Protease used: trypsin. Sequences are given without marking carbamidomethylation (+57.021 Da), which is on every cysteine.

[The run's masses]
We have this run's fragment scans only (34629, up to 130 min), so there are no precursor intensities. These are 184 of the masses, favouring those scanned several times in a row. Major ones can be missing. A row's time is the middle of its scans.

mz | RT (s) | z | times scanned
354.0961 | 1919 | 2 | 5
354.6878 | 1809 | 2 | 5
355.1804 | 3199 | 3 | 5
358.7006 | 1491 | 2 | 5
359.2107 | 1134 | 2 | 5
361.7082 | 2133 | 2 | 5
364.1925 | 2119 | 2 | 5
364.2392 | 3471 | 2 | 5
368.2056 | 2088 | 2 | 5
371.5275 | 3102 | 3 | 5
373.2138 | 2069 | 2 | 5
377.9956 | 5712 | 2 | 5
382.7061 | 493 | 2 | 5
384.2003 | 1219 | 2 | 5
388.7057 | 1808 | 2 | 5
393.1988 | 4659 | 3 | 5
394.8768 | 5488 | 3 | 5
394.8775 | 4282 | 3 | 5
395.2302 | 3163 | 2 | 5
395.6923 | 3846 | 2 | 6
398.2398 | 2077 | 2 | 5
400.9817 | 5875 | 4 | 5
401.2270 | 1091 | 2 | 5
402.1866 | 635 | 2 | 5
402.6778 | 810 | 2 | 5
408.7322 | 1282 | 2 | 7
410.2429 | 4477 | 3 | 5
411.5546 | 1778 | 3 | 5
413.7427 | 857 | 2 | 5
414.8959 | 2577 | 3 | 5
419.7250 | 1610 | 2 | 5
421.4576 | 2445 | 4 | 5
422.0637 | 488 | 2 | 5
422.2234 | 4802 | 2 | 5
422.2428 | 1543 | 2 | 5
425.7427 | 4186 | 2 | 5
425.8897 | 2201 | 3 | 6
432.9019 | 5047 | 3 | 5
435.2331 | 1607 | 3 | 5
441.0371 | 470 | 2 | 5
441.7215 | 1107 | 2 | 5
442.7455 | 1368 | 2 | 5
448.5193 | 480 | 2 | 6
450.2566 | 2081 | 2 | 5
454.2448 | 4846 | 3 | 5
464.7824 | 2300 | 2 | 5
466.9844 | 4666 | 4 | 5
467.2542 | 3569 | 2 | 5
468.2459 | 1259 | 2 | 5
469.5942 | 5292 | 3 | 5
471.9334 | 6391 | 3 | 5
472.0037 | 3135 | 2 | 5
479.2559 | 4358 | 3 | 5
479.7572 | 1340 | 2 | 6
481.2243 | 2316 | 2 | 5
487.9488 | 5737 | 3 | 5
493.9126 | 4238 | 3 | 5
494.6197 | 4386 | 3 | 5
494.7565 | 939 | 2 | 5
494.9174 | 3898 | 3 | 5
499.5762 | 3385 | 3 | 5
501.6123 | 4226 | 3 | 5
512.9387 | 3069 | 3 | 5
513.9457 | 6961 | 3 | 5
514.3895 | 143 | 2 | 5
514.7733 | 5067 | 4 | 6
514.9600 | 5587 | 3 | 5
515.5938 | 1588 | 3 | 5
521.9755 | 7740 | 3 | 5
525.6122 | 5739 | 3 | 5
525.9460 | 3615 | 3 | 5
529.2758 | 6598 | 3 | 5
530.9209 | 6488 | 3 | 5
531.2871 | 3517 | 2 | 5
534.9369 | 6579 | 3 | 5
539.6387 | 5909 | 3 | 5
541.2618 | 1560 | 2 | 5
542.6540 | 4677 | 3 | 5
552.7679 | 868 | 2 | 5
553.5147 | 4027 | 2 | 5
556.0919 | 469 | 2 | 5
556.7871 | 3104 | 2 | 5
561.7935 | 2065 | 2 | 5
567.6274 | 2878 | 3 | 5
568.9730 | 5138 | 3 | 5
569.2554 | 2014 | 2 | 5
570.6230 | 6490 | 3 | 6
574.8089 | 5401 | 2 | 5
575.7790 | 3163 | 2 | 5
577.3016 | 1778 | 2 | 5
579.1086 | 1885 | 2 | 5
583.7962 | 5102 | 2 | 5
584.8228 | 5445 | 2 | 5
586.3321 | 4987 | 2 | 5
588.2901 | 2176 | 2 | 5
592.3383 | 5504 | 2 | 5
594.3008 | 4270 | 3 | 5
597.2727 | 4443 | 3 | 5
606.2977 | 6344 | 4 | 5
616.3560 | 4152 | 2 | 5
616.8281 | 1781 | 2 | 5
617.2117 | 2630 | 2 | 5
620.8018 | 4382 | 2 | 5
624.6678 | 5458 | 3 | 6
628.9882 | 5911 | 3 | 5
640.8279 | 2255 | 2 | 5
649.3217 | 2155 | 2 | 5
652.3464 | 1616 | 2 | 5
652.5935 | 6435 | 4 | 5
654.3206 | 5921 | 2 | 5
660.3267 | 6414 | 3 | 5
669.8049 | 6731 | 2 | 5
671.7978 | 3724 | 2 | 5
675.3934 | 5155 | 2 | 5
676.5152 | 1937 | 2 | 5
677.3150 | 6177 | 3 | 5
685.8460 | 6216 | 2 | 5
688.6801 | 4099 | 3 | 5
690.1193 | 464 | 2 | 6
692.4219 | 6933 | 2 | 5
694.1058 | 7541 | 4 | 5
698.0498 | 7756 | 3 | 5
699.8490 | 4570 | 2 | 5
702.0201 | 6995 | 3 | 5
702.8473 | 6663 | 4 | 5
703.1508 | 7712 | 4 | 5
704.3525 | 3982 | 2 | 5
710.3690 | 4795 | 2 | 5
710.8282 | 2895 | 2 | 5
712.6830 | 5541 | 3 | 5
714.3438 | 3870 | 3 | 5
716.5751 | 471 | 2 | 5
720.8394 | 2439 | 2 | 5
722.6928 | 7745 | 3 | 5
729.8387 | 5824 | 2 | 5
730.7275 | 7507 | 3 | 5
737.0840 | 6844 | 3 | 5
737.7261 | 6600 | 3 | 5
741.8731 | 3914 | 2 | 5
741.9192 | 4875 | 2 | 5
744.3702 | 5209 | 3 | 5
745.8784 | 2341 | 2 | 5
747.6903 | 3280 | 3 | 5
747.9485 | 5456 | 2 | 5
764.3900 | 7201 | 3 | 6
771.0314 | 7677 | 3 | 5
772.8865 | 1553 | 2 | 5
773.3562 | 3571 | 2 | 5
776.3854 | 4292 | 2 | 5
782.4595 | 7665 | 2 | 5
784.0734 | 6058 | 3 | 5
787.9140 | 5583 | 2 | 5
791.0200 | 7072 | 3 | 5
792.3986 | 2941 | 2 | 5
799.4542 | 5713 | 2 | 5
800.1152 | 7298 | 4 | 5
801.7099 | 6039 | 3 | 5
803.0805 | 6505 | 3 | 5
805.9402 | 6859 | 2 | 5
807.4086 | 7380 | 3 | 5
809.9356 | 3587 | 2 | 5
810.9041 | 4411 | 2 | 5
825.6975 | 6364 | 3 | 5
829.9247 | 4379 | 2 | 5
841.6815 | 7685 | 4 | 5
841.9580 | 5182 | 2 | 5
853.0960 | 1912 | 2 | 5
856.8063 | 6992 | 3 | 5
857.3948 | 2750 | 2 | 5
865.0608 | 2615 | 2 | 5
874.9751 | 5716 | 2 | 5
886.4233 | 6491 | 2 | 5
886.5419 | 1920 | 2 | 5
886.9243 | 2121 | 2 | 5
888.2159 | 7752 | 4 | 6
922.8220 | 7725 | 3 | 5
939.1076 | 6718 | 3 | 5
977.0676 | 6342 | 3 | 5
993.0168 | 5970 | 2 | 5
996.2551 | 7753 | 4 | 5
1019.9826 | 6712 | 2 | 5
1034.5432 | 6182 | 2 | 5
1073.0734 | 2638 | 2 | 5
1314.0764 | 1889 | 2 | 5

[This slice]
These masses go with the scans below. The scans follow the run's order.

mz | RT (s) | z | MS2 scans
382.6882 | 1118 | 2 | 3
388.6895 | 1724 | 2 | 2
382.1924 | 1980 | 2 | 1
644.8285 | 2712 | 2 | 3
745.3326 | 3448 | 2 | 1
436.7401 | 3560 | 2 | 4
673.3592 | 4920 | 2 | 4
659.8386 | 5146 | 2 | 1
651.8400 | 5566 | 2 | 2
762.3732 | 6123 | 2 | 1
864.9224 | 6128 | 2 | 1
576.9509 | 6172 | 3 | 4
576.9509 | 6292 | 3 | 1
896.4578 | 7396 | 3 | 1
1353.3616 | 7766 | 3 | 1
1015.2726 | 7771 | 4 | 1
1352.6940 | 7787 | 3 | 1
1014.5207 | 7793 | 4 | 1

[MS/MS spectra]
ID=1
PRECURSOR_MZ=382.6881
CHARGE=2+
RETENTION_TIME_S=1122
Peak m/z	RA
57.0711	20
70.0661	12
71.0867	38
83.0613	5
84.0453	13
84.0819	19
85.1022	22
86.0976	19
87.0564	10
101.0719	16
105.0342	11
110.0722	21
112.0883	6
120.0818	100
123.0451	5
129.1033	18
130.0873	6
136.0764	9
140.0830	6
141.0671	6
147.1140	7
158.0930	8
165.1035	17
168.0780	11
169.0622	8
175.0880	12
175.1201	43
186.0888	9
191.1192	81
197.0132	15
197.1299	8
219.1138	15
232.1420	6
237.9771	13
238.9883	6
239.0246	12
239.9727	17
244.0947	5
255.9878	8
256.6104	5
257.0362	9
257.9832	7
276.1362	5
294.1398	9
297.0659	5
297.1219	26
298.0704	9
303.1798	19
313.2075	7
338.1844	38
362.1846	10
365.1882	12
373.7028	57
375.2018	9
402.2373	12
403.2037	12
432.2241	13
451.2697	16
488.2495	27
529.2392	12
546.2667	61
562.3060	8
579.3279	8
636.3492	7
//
Putative IDs:
1) AFNEAGR | confident, 99%
Annotation:
| m/z | ion |
|---|---|
| 175.1201 | y1 |
| 232.1420 | y2 |
| 303.1798 | y3 |
| 432.2241 | y4 |
| 546.2667 | y5 |
| 219.1138 | b2 |
| 158.0930 | y1-NH3 |
| 529.2392 | y5-NH3 |
| 191.1192 | a2 |
| 84.0453 | Imm-E-H2O |
| 87.0564 | Imm-N |
| 112.0883 | Imm-R-NH3 |
| 120.0818 | Imm-F |
Likely also present: AGGQIYR (2+, m/z 382.71): b3 186.0888, y2 338.1844, y3 451.2697, y4 579.3279, y5 636.3492

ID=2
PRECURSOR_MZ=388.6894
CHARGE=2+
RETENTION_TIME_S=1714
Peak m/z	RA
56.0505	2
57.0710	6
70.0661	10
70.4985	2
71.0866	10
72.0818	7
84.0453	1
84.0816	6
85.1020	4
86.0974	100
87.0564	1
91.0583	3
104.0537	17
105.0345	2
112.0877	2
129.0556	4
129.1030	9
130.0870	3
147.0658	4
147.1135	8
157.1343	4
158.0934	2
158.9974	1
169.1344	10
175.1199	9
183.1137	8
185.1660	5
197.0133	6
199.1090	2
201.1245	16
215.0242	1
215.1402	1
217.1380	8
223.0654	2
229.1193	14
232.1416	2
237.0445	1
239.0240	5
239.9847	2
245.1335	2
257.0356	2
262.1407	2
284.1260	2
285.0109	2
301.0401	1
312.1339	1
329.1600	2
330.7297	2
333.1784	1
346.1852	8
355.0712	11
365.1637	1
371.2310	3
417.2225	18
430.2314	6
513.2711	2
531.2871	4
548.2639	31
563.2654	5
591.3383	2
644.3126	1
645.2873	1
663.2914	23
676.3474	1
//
Putative IDs:
1) LDMANGR | confident, 99%
Annotation:
| m/z | ion |
|---|---|
| 175.1199 | y1 |
| 232.1416 | y2 |
| 346.1852 | y3 |
| 417.2225 | y4 |
| 548.2639 | y5 |
| 663.2914 | y6 |
| 229.1193 | b2 |
| 158.0934 | y1-NH3 |
| 329.1600 | y3-NH3 |
| 645.2873 | y6-H2O |
| 201.1245 | a2 |
| 86.0974 | Imm-L/I |
| 87.0564 | Imm-N |
| 104.0537 | Imm-M |
| 112.0877 | Imm-R-NH3 |

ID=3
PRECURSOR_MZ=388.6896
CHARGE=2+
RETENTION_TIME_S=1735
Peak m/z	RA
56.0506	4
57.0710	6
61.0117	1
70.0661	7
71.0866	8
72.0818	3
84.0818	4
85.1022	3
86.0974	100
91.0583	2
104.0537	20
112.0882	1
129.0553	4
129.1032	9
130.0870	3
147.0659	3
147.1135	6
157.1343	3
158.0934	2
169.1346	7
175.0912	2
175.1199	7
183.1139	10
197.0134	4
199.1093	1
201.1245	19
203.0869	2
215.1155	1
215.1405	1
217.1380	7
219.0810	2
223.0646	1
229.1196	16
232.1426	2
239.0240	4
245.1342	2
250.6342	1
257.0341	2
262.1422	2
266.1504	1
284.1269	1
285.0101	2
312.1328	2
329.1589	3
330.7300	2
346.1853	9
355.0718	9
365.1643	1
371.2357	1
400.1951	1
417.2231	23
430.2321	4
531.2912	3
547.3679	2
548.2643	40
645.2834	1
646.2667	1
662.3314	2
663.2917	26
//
The same precursor as scan 2 and at about the same time. The peaks in common include that scan's b2, y1, y2, y3, y4, y5 and y6.
Putative IDs:
1) LDMANGR | confident, 99%
Annotation:
| m/z | ion |
|---|---|
| 175.1199 | y1 |
| 232.1426 | y2 |
| 346.1853 | y3 |
| 417.2231 | y4 |
| 548.2643 | y5 |
| 663.2917 | y6 |
| 229.1196 | b2 |
| 158.0934 | y1-NH3 |
| 215.1155 | y2-NH3 |
| 329.1589 | y3-NH3 |
| 400.1951 | y4-NH3 |
| 645.2834 | y6-H2O |
| 646.2667 | y6-NH3 |
| 201.1245 | a2 |
| 175.0912 | internal MA-CO |
| 203.0869 | internal MA |
| 86.0974 | Imm-L/I |
| 104.0537 | Imm-M |
| 112.0882 | Imm-R-NH3 |

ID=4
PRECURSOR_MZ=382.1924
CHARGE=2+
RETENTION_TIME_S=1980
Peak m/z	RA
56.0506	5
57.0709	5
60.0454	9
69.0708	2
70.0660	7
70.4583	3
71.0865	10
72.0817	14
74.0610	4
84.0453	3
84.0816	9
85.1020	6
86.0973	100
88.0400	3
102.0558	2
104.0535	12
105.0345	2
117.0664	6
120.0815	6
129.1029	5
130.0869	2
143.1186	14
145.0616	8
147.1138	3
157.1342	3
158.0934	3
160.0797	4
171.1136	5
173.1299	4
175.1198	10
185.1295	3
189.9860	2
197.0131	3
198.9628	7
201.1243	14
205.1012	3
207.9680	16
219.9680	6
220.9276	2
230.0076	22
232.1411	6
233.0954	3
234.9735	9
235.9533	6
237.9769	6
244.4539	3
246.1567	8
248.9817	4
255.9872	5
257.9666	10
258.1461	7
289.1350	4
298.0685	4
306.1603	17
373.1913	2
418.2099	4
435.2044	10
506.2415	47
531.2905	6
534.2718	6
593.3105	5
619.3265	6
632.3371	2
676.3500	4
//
Putative IDs:
1) SGIAEMR | confident, 99%
Annotation:
| m/z | ion |
|---|---|
| 175.1198 | y1 |
| 306.1603 | y2 |
| 435.2044 | y3 |
| 506.2415 | y4 |
| 619.3265 | y5 |
| 676.3500 | y6 |
| 145.0616 | b2 |
| 258.1461 | b3 |
| 158.0934 | y1-NH3 |
| 289.1350 | y2-NH3 |
| 60.0454 | a1 |
| 117.0664 | a2 |
| 373.1913 | precursor-H2O 2+ |
| 143.1186 | internal GI-CO |
| 157.1342 | internal IA-CO |
| 171.1136 | internal GI |
| 185.1295 | internal IA |
| 84.0453 | Imm-E-H2O |
| 86.0973 | Imm-L/I |
| 102.0558 | Imm-E |
| 104.0535 | Imm-M |

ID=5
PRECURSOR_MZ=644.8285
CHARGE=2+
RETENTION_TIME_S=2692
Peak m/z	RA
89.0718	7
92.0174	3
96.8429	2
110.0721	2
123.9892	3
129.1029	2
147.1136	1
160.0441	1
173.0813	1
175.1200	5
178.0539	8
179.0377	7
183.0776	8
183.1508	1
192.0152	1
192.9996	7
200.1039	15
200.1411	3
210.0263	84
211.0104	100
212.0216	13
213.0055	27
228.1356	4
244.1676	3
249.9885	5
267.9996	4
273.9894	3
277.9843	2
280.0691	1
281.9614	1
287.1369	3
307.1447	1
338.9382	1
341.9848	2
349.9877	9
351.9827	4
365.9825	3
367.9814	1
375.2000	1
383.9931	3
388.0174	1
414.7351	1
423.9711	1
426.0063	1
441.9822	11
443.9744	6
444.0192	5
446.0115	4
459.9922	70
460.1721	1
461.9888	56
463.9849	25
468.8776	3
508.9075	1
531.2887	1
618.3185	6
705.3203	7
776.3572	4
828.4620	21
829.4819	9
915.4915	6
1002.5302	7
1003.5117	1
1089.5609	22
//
Putative IDs:
1) AQSSSPISGVAER | confident, 99%
Annotation:
| m/z | ion |
|---|---|
| 175.1200 | y1 |
| 375.2000 | y3 |
| 531.2887 | y5 |
| 618.3185 | y6 |
| 828.4620 | y8 |
| 414.7351 | y8 2+ |
| 915.4915 | y9 |
| 1002.5302 | y10 |
| 1089.5609 | y11 |
| 200.1039 | b2 |
| 287.1369 | b3 |
| 183.0776 | b2-NH3 |

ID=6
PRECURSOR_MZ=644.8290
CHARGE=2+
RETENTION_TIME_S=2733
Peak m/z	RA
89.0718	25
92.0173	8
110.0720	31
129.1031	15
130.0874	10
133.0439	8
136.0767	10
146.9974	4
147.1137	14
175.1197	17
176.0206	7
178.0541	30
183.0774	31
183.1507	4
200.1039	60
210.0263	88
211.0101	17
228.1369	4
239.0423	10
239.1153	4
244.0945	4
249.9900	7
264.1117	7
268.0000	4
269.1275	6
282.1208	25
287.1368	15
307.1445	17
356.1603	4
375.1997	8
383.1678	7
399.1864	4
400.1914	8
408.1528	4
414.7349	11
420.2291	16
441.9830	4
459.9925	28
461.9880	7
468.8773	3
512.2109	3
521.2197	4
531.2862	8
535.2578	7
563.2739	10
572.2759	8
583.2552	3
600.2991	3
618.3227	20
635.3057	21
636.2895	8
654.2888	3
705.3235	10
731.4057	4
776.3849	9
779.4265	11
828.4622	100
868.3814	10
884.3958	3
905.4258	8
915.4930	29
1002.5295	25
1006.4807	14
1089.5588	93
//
Same precursor as scan 5. Shared peaks include that scan's y3, y5, y6, y8, y8 2+, y9, y10 and y11.
Putative IDs:
1) AQSSSPISGVAER | confident, 99%
Annotation:
| m/z | ion |
|---|---|
| 175.1197 | y1 |
| 375.1997 | y3 |
| 531.2862 | y5 |
| 618.3227 | y6 |
| 731.4057 | y7 |
| 828.4622 | y8 |
| 414.7349 | y8 2+ |
| 915.4930 | y9 |
| 1002.5295 | y10 |
| 1089.5588 | y11 |
| 200.1039 | b2 |
| 287.1368 | b3 |
| 183.0774 | b2-NH3 |
| 269.1275 | b3-H2O |
| 356.1603 | b4-H2O |
| 228.1369 | internal GVA |
Likely also present: SGHTEAAVDLCK (2+, m/z 644.30): y1 147.1137, b3 282.1208, y2 307.1445, b4 383.1678, y3 420.2291, b5 512.2109, y4 535.2578, b7 654.2888, b9 868.3814

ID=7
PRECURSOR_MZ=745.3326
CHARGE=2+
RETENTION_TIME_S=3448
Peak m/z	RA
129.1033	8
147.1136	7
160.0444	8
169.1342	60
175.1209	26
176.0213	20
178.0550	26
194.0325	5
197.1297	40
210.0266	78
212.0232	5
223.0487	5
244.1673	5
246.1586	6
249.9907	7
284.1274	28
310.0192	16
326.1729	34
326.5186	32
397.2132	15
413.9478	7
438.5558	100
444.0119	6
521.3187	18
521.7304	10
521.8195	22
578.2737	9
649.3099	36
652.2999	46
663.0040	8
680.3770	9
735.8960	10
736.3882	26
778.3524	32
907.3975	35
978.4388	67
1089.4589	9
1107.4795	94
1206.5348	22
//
Putative IDs:
1) DAPVEAEEACATAR | confident, 99%
Annotation:
| m/z | ion |
|---|---|
| 175.1209 | y1 |
| 246.1586 | y2 |
| 578.2737 | y5 |
| 649.3099 | y6 |
| 778.3524 | y7 |
| 907.3975 | y8 |
| 978.4388 | y9 |
| 1107.4795 | y10 |
| 1206.5348 | y11 |
| 652.2999 | y12 2+ |
| 284.1274 | b3 |
| 1089.4589 | y10-H2O |
| 169.1342 | internal PV-CO |
| 197.1297 | internal PV |
| 326.1729 | internal PVE |
| 397.2132 | internal APVE |

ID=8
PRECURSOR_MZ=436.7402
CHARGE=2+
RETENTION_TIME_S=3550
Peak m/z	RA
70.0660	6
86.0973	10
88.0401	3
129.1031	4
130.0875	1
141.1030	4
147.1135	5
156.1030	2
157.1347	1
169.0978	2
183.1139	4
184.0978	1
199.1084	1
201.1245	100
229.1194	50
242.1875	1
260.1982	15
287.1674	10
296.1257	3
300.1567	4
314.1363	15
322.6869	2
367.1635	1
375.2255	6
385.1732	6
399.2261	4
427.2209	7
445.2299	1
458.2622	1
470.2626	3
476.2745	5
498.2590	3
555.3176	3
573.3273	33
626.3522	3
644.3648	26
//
Putative IDs:
1) DLAPTDLK | confident, 99%
Annotation:
| m/z | ion |
|---|---|
| 147.1135 | y1 |
| 260.1982 | y2 |
| 375.2255 | y3 |
| 476.2745 | y4 |
| 573.3273 | y5 |
| 287.1674 | y5 2+ |
| 644.3648 | y6 |
| 322.6869 | y6 2+ |
| 229.1194 | b2 |
| 300.1567 | b3 |
| 498.2590 | b5 |
| 129.1031 | y1-H2O |
| 130.0875 | y1-NH3 |
| 242.1875 | y2-H2O |
| 458.2622 | y4-H2O |
| 555.3176 | y5-H2O |
| 626.3522 | y6-H2O |
| 88.0401 | a1 |
| 201.1245 | a2 |
| 470.2626 | a5 |
| 141.1030 | internal AP-CO |
| 169.0978 | internal AP |
| 199.1084 | internal PT |
| 296.1257 | internal PTD-H2O |
| 314.1363 | internal PTD |
| 385.1732 | internal APTD |
| 427.2209 | internal PTDL |
| 70.0660 | Imm-P |
| 86.0973 | Imm-L/I |

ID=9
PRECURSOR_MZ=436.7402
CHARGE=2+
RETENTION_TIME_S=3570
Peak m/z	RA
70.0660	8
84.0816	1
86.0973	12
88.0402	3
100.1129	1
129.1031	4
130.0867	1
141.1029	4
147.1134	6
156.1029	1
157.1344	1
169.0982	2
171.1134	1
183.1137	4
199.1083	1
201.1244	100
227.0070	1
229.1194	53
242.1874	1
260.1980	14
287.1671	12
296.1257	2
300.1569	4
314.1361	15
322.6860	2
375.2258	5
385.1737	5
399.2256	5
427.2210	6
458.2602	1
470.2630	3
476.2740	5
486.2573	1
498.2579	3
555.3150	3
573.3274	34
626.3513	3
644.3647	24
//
The same precursor as scan 8 and at about the same time. Shared peaks include scan 8's y1, y2, y3, y4, y5, y5 2+, y6 and y6 2+.
Putative IDs:
1) DLAPTDLK | confident, 99%
Annotation:
| m/z | ion |
|---|---|
| 147.1134 | y1 |
| 260.1980 | y2 |
| 375.2258 | y3 |
| 476.2740 | y4 |
| 573.3274 | y5 |
| 287.1671 | y5 2+ |
| 644.3647 | y6 |
| 322.6860 | y6 2+ |
| 229.1194 | b2 |
| 300.1569 | b3 |
| 498.2579 | b5 |
| 129.1031 | y1-H2O |
| 130.0867 | y1-NH3 |
| 242.1874 | y2-H2O |
| 458.2602 | y4-H2O |
| 555.3150 | y5-H2O |
| 626.3513 | y6-H2O |
| 88.0402 | a1 |
| 201.1244 | a2 |
| 470.2630 | a5 |
| 141.1029 | internal AP-CO |
| 169.0982 | internal AP |
| 171.1134 | internal PT-CO |
| 199.1083 | internal PT |
| 296.1257 | internal PTD-H2O |
| 314.1361 | internal PTD |
| 385.1737 | internal APTD |
| 427.2210 | internal PTDL |
| 70.0660 | Imm-P |
| 84.0816 | Imm-K-NH3 |
| 86.0973 | Imm-L/I |

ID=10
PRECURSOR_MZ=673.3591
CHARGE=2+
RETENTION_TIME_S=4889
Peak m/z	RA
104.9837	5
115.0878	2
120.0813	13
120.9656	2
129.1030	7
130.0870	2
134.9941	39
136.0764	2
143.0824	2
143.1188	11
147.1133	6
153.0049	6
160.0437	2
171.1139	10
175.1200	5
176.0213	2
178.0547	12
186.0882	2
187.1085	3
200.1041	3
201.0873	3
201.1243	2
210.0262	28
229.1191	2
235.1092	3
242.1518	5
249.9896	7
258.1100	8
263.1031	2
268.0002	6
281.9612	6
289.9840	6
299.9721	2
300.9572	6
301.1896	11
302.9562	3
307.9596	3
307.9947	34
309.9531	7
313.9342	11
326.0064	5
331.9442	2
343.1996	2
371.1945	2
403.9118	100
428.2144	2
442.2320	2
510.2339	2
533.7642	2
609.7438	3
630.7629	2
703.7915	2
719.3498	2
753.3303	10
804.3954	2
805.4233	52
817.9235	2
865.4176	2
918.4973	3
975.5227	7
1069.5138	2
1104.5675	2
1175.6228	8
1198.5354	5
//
Putative IDs:
1) AVAEGIPVVGYDR | confident, 99%
Annotation:
| m/z | ion |
|---|---|
| 175.1200 | y1 |
| 510.2339 | y4 |
| 805.4233 | y7 |
| 918.4973 | y8 |
| 975.5227 | y9 |
| 1104.5675 | y10 |
| 1175.6228 | y11 |
| 171.1139 | b2 |
| 242.1518 | b3 |
| 371.1945 | b4 |
| 428.2144 | b5 |
| 143.1188 | a2 |
| 343.1996 | a4 |
| 258.1100 | internal AEG |
| 136.0764 | Imm-Y |

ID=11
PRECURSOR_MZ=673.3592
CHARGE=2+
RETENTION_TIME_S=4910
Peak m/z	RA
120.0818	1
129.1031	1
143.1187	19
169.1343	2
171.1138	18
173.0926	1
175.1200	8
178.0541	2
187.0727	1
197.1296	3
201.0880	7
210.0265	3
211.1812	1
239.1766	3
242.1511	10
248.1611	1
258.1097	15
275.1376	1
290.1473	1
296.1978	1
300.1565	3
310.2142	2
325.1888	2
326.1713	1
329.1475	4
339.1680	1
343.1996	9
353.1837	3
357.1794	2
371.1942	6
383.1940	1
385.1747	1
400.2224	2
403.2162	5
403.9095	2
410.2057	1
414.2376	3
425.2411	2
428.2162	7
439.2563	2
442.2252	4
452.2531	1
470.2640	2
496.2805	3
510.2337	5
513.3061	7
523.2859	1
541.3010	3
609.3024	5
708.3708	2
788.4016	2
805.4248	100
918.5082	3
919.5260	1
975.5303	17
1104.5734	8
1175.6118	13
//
Same precursor as scan 10 and at about the same time. The peaks in common include that scan's b5, y1, y4, y7, y8, y9, y10 and y11.
Putative IDs:
1) AVAEGIPVVGYDR | confident, 99%
Annotation:
| m/z | ion |
|---|---|
| 175.1200 | y1 |
| 290.1473 | y2 |
| 510.2337 | y4 |
| 609.3024 | y5 |
| 708.3708 | y6 |
| 805.4248 | y7 |
| 403.2162 | y7 2+ |
| 918.5082 | y8 |
| 975.5303 | y9 |
| 1104.5734 | y10 |
| 1175.6118 | y11 |
| 171.1138 | b2 |
| 242.1511 | b3 |
| 371.1942 | b4 |
| 428.2162 | b5 |
| 541.3010 | b6 |
| 788.4016 | y7-NH3 |
| 353.1837 | b4-H2O |
| 410.2057 | b5-H2O |
| 523.2859 | b6-H2O |
| 143.1187 | a2 |
| 343.1996 | a4 |
| 400.2224 | a5 |
| 513.3061 | a6 |
| 169.1343 | internal PV-CO |
| 173.0926 | internal AE-CO |
| 187.0727 | internal EG |
| 197.1296 | internal PV |
| 201.0880 | internal AE |
| 258.1097 | internal AEG |
| 296.1978 | internal PVV |
| 300.1565 | internal VAE |
| 310.2142 | internal IPV |
| 357.1794 | internal VAEG |

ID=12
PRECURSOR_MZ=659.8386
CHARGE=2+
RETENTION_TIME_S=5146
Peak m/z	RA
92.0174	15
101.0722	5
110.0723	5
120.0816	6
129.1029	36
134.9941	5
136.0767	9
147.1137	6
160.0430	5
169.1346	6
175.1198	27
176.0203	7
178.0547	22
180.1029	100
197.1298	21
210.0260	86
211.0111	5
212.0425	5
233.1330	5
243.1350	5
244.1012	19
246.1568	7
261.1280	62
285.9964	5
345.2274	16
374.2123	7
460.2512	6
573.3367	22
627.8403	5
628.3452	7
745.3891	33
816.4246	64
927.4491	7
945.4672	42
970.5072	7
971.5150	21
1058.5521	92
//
Putative IDs:
1) LM(ox)LEAGDIDVAR | confident, 99%
Annotation:
| m/z | ion |
|---|---|
| 175.1198 | y1 |
| 246.1568 | y2 |
| 345.2274 | y3 |
| 460.2512 | y4 |
| 573.3367 | y5 |
| 745.3891 | y7 |
| 816.4246 | y8 |
| 945.4672 | y9 |
| 1058.5521 | y10 |
| 261.1280 | b2 |
| 374.2123 | b3 |
| 927.4491 | y9-H2O |
| 197.1298 | b2-CH4SO |
| 233.1330 | a2 |
| 627.8403 | precursor-CH4SO 2+ |
| 243.1350 | internal LE |
| 628.3452 | precursor-CH4SO 2+ 13C |

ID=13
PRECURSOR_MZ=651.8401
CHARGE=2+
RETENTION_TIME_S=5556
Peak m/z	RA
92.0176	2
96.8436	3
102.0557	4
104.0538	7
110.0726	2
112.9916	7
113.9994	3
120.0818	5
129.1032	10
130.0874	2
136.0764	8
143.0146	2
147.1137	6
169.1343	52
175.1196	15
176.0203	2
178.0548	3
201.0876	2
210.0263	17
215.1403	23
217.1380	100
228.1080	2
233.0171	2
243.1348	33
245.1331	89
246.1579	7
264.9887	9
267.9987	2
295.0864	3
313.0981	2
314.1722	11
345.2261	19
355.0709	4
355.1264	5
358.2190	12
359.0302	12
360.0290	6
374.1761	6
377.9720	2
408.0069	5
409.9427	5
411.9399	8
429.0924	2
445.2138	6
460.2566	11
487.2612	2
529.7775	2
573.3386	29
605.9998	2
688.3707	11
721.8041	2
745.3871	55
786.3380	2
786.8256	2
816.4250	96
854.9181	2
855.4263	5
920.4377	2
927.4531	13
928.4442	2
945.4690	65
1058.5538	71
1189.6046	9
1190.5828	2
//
Compared with scan 12, the neutral mass is about 16.00 Da lighter. The peaks in common include that scan's y2, y3, y4, y5, y7, y8, y9 and y10. Shifted by that mass: scan 12's b2 to 245.1331, b3 to 358.2190.
Putative IDs:
1) LMLEAGDIDVAR | confident, 99%
Annotation:
| m/z | ion |
|---|---|
| 175.1196 | y1 |
| 246.1579 | y2 |
| 345.2261 | y3 |
| 460.2566 | y4 |
| 573.3386 | y5 |
| 688.3707 | y6 |
| 745.3871 | y7 |
| 816.4250 | y8 |
| 945.4690 | y9 |
| 1058.5538 | y10 |
| 529.7775 | y10 2+ |
| 1189.6046 | y11 |
| 245.1331 | b2 |
| 358.2190 | b3 |
| 487.2612 | b4 |
| 927.4531 | y9-H2O |
| 928.4442 | y9-NH3 |
| 217.1380 | a2 |
| 201.0876 | internal EA |
| 215.1403 | internal LE-CO |
| 243.1348 | internal LE |
| 314.1722 | internal LEA |
| 374.1761 | internal MLE |
| 445.2138 | internal MLEA |
| 102.0557 | Imm-E |
| 104.0538 | Imm-M |

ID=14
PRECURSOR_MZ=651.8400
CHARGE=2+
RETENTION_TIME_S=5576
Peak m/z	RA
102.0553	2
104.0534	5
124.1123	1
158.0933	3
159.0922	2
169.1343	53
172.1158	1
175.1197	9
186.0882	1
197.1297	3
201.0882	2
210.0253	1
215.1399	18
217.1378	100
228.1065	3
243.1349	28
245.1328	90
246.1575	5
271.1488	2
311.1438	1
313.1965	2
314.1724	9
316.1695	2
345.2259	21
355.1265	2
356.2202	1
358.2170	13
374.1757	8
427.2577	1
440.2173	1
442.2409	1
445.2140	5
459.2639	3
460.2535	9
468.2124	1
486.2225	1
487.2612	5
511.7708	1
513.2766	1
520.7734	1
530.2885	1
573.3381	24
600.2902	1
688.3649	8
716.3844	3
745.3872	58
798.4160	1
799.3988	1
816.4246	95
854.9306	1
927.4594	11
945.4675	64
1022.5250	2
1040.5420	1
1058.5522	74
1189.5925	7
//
Same precursor as scan 13 and at about the same time. Recurring here: scan 13's y4, y5, y6, y7, y8, y9, y10 and y11.
Putative IDs:
1) LMLEAGDIDVAR | confident, 99%
Annotation:
| m/z | ion |
|---|---|
| 175.1197 | y1 |
| 246.1575 | y2 |
| 345.2259 | y3 |
| 460.2535 | y4 |
| 573.3381 | y5 |
| 688.3649 | y6 |
| 745.3872 | y7 |
| 816.4246 | y8 |
| 945.4675 | y9 |
| 1058.5522 | y10 |
| 1189.5925 | y11 |
| 245.1328 | b2 |
| 358.2170 | b3 |
| 487.2612 | b4 |
| 158.0933 | y1-NH3 |
| 442.2409 | y4-H2O |
| 798.4160 | y8-H2O |
| 799.3988 | y8-NH3 |
| 927.4594 | y9-H2O |
| 1040.5420 | y10-H2O |
| 520.7734 | y10-H2O 2+ |
| 217.1378 | a2 |
| 459.2639 | a4 |
| 201.0882 | internal EA |
| 215.1399 | internal LE-CO |
| 243.1349 | internal LE |
| 314.1724 | internal LEA |
| 374.1757 | internal MLE |
| 445.2140 | internal MLEA |
| 102.0553 | Imm-E |
| 104.0534 | Imm-M |

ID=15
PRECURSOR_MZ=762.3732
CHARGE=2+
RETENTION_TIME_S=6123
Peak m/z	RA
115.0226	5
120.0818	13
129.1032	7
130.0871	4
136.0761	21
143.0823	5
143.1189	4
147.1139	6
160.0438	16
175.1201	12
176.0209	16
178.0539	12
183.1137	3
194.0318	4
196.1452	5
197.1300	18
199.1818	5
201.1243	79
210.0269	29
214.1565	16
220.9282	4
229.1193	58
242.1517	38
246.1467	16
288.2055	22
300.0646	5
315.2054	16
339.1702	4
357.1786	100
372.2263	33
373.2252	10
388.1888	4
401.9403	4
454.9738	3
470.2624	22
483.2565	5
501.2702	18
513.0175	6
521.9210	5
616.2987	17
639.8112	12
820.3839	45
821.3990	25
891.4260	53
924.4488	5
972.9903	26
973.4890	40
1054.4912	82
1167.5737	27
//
Putative IDs:
1) DIQIYAGFDEGPAK | confident, 99%
Annotation:
| m/z | ion |
|---|---|
| 147.1139 | y1 |
| 315.2054 | y3 |
| 372.2263 | y4 |
| 501.2702 | y5 |
| 616.2987 | y6 |
| 820.3839 | y8 |
| 891.4260 | y9 |
| 1054.4912 | y10 |
| 1167.5737 | y11 |
| 229.1193 | b2 |
| 357.1786 | b3 |
| 470.2624 | b4 |
| 129.1032 | y1-H2O |
| 130.0871 | y1-NH3 |
| 483.2565 | y5-H2O |
| 639.8112 | y12-NH3 2+ |
| 339.1702 | b3-H2O |
| 201.1243 | a2 |
| 214.1565 | internal IQ-CO |
| 242.1517 | internal IQ |
| 120.0818 | Imm-F |
| 136.0761 | Imm-Y |

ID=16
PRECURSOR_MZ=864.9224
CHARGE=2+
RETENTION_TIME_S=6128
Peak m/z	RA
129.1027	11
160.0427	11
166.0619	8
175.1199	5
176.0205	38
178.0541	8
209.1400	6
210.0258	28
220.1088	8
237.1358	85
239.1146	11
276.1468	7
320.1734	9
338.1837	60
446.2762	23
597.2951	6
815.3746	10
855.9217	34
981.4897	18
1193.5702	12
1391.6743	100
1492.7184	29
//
Putative IDs:
1) VHTPTPDCFLDGITR | confident, 99%
Annotation:
| m/z | ion |
|---|---|
| 175.1199 | y1 |
| 446.2762 | y4 |
| 981.4897 | y8 |
| 1193.5702 | y10 |
| 597.2951 | y10 2+ |
| 1391.6743 | y12 |
| 1492.7184 | y13 |
| 237.1358 | b2 |
| 338.1837 | b3 |
| 320.1734 | b3-H2O |
| 209.1400 | a2 |
| 855.9217 | precursor-H2O 2+ |
| 239.1146 | internal HT |

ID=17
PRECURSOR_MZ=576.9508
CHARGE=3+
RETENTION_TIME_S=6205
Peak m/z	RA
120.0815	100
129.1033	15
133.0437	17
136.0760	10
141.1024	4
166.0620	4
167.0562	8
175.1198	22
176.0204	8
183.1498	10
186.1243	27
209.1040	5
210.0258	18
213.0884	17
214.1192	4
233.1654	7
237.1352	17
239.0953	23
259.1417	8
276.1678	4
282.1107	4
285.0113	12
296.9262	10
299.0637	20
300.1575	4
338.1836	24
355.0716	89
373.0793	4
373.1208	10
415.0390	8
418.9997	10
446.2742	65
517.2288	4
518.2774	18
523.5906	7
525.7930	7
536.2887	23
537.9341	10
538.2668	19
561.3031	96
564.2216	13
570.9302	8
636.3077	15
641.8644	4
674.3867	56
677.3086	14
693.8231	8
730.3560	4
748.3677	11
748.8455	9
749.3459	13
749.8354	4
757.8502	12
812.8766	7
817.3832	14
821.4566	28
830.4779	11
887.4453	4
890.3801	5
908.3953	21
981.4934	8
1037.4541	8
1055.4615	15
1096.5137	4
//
The same neutral mass as scan 16, in a different charge state. Shared peaks include scan 16's b2, b3, y1, y4 and y8.
Putative IDs:
1) VHTPTPDCFLDGITR | confident, 99%
Annotation:
| m/z | ion |
|---|---|
| 175.1198 | y1 |
| 276.1678 | y2 |
| 446.2742 | y4 |
| 561.3031 | y5 |
| 674.3867 | y6 |
| 821.4566 | y7 |
| 981.4934 | y8 |
| 1096.5137 | y9 |
| 237.1352 | b2 |
| 338.1836 | b3 |
| 536.2887 | b5 |
| 748.3677 | b7 |
| 908.3953 | b8 |
| 1055.4615 | b9 |
| 259.1417 | y2-NH3 |
| 186.1243 | y3-H2O 2+ |
| 518.2774 | b5-H2O |
| 730.3560 | b7-H2O |
| 890.3801 | b8-H2O |
| 1037.4541 | b9-H2O |
| 213.0884 | internal PD |
| 300.1575 | internal TPT |
| 373.1208 | internal PDC |
| 120.0815 | Imm-F |
| 133.0437 | Imm-C(cam) |

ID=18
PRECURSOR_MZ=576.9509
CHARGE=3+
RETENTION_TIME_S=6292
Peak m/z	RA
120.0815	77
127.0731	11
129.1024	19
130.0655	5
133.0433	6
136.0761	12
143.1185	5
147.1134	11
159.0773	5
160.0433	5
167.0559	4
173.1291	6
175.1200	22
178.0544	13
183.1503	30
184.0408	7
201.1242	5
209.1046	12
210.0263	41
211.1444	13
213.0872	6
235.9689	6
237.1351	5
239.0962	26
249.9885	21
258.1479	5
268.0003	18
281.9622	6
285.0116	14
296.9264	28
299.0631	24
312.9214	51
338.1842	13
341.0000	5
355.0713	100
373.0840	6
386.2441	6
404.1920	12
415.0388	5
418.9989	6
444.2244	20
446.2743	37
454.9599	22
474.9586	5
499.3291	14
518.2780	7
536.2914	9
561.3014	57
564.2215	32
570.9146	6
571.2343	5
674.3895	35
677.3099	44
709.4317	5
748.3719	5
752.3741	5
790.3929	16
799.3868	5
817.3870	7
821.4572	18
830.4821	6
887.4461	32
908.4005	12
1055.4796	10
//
The same precursor as scan 17. Recurring here: that scan's b7, b8, b9, y1, y4, y5, y6 and y7.
Putative IDs:
1) VHTPTPDCFLDGITR | confident, 99%
Annotation:
| m/z | ion |
|---|---|
| 175.1200 | y1 |
| 446.2743 | y4 |
| 561.3014 | y5 |
| 674.3895 | y6 |
| 821.4572 | y7 |
| 237.1351 | b2 |
| 338.1842 | b3 |
| 536.2914 | b5 |
| 748.3719 | b7 |
| 908.4005 | b8 |
| 1055.4796 | b9 |
| 518.2780 | b5-H2O |
| 120.0815 | Imm-F |
| 133.0433 | Imm-C(cam) |

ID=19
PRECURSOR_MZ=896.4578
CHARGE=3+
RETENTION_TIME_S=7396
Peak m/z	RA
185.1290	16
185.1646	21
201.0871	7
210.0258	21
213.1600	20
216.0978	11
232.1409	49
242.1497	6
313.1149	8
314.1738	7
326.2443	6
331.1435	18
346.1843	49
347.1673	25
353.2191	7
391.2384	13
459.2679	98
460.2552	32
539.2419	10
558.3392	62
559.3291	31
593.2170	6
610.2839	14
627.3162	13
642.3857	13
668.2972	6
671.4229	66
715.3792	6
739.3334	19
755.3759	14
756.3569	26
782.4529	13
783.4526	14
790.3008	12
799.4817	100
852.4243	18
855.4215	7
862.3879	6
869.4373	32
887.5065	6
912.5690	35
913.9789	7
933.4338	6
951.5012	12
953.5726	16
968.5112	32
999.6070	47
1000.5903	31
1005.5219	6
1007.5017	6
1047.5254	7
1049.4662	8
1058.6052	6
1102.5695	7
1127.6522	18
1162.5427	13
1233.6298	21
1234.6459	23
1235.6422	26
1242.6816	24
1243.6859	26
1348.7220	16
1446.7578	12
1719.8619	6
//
Putative IDs:
1) IAEANGAELVGTDGFDQSIQLVLNGR | confident, 99%
Annotation:
| m/z | ion |
|---|---|
| 232.1409 | y2 |
| 346.1843 | y3 |
| 459.2679 | y4 |
| 558.3392 | y5 |
| 671.4229 | y6 |
| 799.4817 | y7 |
| 912.5690 | y8 |
| 999.6070 | y9 |
| 1127.6522 | y10 |
| 1242.6816 | y11 |
| 1446.7578 | y13 |
| 1719.8619 | y16 |
| 185.1290 | b2 |
| 314.1738 | b3 |
| 627.3162 | b7 |
| 756.3569 | b8 |
| 869.4373 | b9 |
| 968.5112 | b10 |
| 782.4529 | y7-NH3 |
| 715.3792 | y13-NH3 2+ |
| 539.2419 | b6-NH3 |
| 610.2839 | b7-NH3 |
| 739.3334 | b8-NH3 |
| 852.4243 | b9-NH3 |
| 1007.5017 | b11-H2O |
| 185.1646 | internal LV-CO |
| 201.0871 | internal AE |
| 213.1600 | internal LV |
| 216.0978 | internal QS |
| 242.1497 | internal IQ |
| 326.2443 | internal LVL |
| 1243.6859 | y11 13C |

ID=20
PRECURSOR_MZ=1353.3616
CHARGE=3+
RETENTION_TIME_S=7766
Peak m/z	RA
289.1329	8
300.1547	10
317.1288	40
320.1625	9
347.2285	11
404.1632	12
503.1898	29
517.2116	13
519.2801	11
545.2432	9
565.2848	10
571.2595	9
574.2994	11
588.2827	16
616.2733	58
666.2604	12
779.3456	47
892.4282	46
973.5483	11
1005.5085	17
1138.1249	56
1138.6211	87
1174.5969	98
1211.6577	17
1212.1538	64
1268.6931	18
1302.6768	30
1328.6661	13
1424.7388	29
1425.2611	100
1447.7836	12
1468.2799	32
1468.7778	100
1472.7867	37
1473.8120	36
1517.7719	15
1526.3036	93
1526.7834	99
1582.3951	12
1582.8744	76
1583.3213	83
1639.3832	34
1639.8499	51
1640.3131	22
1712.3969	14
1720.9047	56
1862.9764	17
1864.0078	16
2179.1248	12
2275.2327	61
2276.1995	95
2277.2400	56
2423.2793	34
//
Putative IDs:
1) LADCGVYLLDSPTDIFPTTLN(deam)YLGLKPQSTELGDLSK picked at isotope +2 | possible, 45%
2) LADCGVYLLDSPTDIFPTTLNYLGLKPQSTELGDLSK picked at isotope +3 | possible, 45%
The extra dalton could be deamidation or an isotope peak.
Annotation, assuming the first:
| m/z | ion |
|---|---|
| 347.2285 | y3 |
| 519.2801 | y5 |
| 1174.5969 | y11 |
| 1302.6768 | y12 |
| 1472.7867 | y14 |
| 1864.0078 | y17 |
| 2179.1248 | y20 |
| 2276.1995 | y21 |
| 1138.6211 | y21 2+ |
| 2423.2793 | y22 |
| 1212.1538 | y22 2+ |
| 1268.6931 | y23 2+ |
| 1425.2611 | y26 2+ |
| 1468.7778 | y27 2+ |
| 1526.3036 | y28 2+ |
| 1639.3832 | y30 2+ |
| 1720.9047 | y31 2+ |
| 300.1547 | b3 |
| 517.2116 | b5 |
| 616.2733 | b6 |
| 779.3456 | b7 |
| 892.4282 | b8 |
| 1005.5085 | b9 |
| 1517.7719 | y28-NH3 2+ |
| 1712.3969 | y31-NH3 2+ |
| 1639.8499 | b30-NH3 2+ |
| 588.2827 | a6 |
| 317.1288 | internal CGV |
| 320.1625 | internal GVY |

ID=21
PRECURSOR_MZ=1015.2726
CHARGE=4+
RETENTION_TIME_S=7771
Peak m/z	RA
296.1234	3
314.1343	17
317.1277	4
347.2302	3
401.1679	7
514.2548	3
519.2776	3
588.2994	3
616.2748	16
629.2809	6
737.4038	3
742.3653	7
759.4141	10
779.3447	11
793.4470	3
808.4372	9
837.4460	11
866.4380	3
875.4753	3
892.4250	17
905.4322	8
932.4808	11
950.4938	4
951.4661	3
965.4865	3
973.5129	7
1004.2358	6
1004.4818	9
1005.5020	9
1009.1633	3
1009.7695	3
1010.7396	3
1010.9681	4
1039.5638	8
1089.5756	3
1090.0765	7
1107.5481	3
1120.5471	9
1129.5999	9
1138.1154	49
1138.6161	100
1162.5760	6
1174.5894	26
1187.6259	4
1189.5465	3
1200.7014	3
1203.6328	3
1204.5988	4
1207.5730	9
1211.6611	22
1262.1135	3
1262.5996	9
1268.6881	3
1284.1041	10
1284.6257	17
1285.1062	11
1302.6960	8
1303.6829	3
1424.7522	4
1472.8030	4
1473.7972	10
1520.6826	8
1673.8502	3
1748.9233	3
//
Putative IDs:
1) LADCGVYLLDSPTDIFPTTLNYLGLKPQSTELGDLSK picked at isotope +3 | probable, 85%
2) anything else | unlikely, 15%
Annotation:
| m/z | ion |
|---|---|
| 347.2302 | y3 |
| 519.2776 | y5 |
| 1174.5894 | y11 |
| 1302.6960 | y12 |
| 1472.8030 | y14 |
| 793.4470 | y15 2+ |
| 1748.9233 | y16 |
| 1089.5756 | y20 2+ |
| 1138.1154 | y21 2+ |
| 1211.6611 | y22 2+ |
| 1424.7522 | y26 2+ |
| 616.2748 | b6 |
| 779.3447 | b7 |
| 892.4250 | b8 |
| 1005.5020 | b9 |
| 1120.5471 | b10 |
| 1207.5730 | b11 |
| 1520.6826 | b14 |
| 1129.5999 | y21-NH3 2+ |
| 1189.5465 | b11-H2O |
| 296.1234 | internal PTD-H2O |
| 314.1343 | internal PTD |
| 317.1277 | internal CGV |
| 401.1679 | internal DSPT |
| 1090.0765 | y20 2+ 13C |
| 1138.6161 | y21 2+ 13C |
| 1473.7972 | y14 13C |

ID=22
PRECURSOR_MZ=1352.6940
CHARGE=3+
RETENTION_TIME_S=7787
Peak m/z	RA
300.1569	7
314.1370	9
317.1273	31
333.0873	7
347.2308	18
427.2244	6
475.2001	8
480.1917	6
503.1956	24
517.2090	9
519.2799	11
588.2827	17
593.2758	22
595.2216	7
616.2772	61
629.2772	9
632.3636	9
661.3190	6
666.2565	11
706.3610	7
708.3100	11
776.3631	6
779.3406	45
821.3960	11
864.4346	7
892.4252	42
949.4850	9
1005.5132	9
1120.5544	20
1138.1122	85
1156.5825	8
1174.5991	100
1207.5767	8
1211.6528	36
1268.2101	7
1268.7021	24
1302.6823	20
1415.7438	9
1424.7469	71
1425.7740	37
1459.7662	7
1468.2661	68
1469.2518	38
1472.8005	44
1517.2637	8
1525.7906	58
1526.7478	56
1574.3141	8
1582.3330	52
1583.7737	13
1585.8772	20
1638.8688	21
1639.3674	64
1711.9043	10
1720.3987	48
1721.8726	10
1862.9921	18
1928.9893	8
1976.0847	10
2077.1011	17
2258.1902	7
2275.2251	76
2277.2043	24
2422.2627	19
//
Putative IDs:
1) LADCGVYLLDSPTDIFPTTLNYLGLKPQSTELGDLSK picked at isotope +1 | confident, 99%
Annotation:
| m/z | ion |
|---|---|
| 347.2308 | y3 |
| 519.2799 | y5 |
| 632.3636 | y6 |
| 949.4850 | y9 |
| 1174.5991 | y11 |
| 1302.6823 | y12 |
| 1472.8005 | y14 |
| 1585.8772 | y15 |
| 1862.9921 | y17 |
| 1976.0847 | y18 |
| 2077.1011 | y19 |
| 2275.2251 | y21 |
| 1138.1122 | y21 2+ |
| 2422.2627 | y22 |
| 1211.6528 | y22 2+ |
| 1268.2101 | y23 2+ |
| 1424.7469 | y26 2+ |
| 1468.2661 | y27 2+ |
| 1525.7906 | y28 2+ |
| 1582.3330 | y29 2+ |
| 1638.8688 | y30 2+ |
| 1720.3987 | y31 2+ |
| 300.1569 | b3 |
| 517.2090 | b5 |
| 616.2772 | b6 |
| 779.3406 | b7 |
| 892.4252 | b8 |
| 1005.5132 | b9 |
| 1120.5544 | b10 |
| 1207.5767 | b11 |
| 1156.5825 | y11-H2O |
| 2258.1902 | y21-NH3 |
| 1415.7438 | y26-H2O 2+ |
| 1459.7662 | y27-NH3 2+ |
| 1517.2637 | y28-NH3 2+ |
| 1711.9043 | y31-NH3 2+ |
| 588.2827 | a6 |
| 864.4346 | a8 |
| 314.1370 | internal PTD |
| 317.1273 | internal CGV |
| 333.0873 | internal DCG |
| 480.1917 | internal CGVY |
| 1268.7021 | y23 2+ 13C |
| 1639.3674 | y30 2+ 13C |

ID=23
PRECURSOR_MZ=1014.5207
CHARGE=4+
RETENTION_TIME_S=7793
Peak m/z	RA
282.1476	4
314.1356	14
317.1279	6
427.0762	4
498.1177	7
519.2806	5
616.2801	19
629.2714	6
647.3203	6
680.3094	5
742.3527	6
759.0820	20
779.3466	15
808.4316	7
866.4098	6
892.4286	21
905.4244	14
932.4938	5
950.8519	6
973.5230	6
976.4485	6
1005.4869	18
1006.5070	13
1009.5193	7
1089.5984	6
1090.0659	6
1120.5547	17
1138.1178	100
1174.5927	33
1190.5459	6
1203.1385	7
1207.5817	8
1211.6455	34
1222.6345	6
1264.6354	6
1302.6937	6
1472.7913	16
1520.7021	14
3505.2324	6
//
Putative IDs:
1) LADCGVYLLDSPTDIFPTTLNYLGLKPQSTELGDLSK | probable, 90%
Annotation:
| m/z | ion |
|---|---|
| 519.2806 | y5 |
| 1174.5927 | y11 |
| 1302.6937 | y12 |
| 1472.7913 | y14 |
| 1089.5984 | y20 2+ |
| 1138.1178 | y21 2+ |
| 759.0820 | y21 3+ |
| 1211.6455 | y22 2+ |
| 616.2801 | b6 |
| 779.3466 | b7 |
| 892.4286 | b8 |
| 1120.5547 | b10 |
| 1207.5817 | b11 |
| 1520.7021 | b14 |
| 1203.1385 | y22-NH3 2+ |
| 282.1476 | b3-H2O |
| 314.1356 | internal PTD |
| 317.1279 | internal CGV |

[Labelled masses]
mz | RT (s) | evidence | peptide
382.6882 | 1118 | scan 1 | AFNEAGR
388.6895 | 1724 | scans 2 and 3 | LDMANGR
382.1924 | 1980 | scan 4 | SGIAEMR
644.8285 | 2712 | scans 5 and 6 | AQSSSPISGVAER
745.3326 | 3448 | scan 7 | DAPVEAEEACATAR
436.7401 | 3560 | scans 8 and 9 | DLAPTDLK
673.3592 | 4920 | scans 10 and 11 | AVAEGIPVVGYDR
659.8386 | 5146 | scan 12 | LM(ox)LEAGDIDVAR
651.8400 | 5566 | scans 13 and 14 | LMLEAGDIDVAR
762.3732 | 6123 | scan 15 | DIQIYAGFDEGPAK
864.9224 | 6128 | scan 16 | VHTPTPDCFLDGITR
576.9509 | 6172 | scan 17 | VHTPTPDCFLDGITR
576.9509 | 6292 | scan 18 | VHTPTPDCFLDGITR
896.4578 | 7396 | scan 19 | IAEANGAELVGTDGFDQSIQLVLNGR
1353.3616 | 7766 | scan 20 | LADCGVYLLDSPTDIFPTTLN(deam)YLGLKPQSTELGDLSK picked at isotope +2 (uncertain)
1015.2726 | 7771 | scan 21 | LADCGVYLLDSPTDIFPTTLNYLGLKPQSTELGDLSK picked at isotope +3
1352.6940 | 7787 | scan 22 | LADCGVYLLDSPTDIFPTTLNYLGLKPQSTELGDLSK picked at isotope +1
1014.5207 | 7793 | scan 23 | LADCGVYLLDSPTDIFPTTLNYLGLKPQSTELGDLSK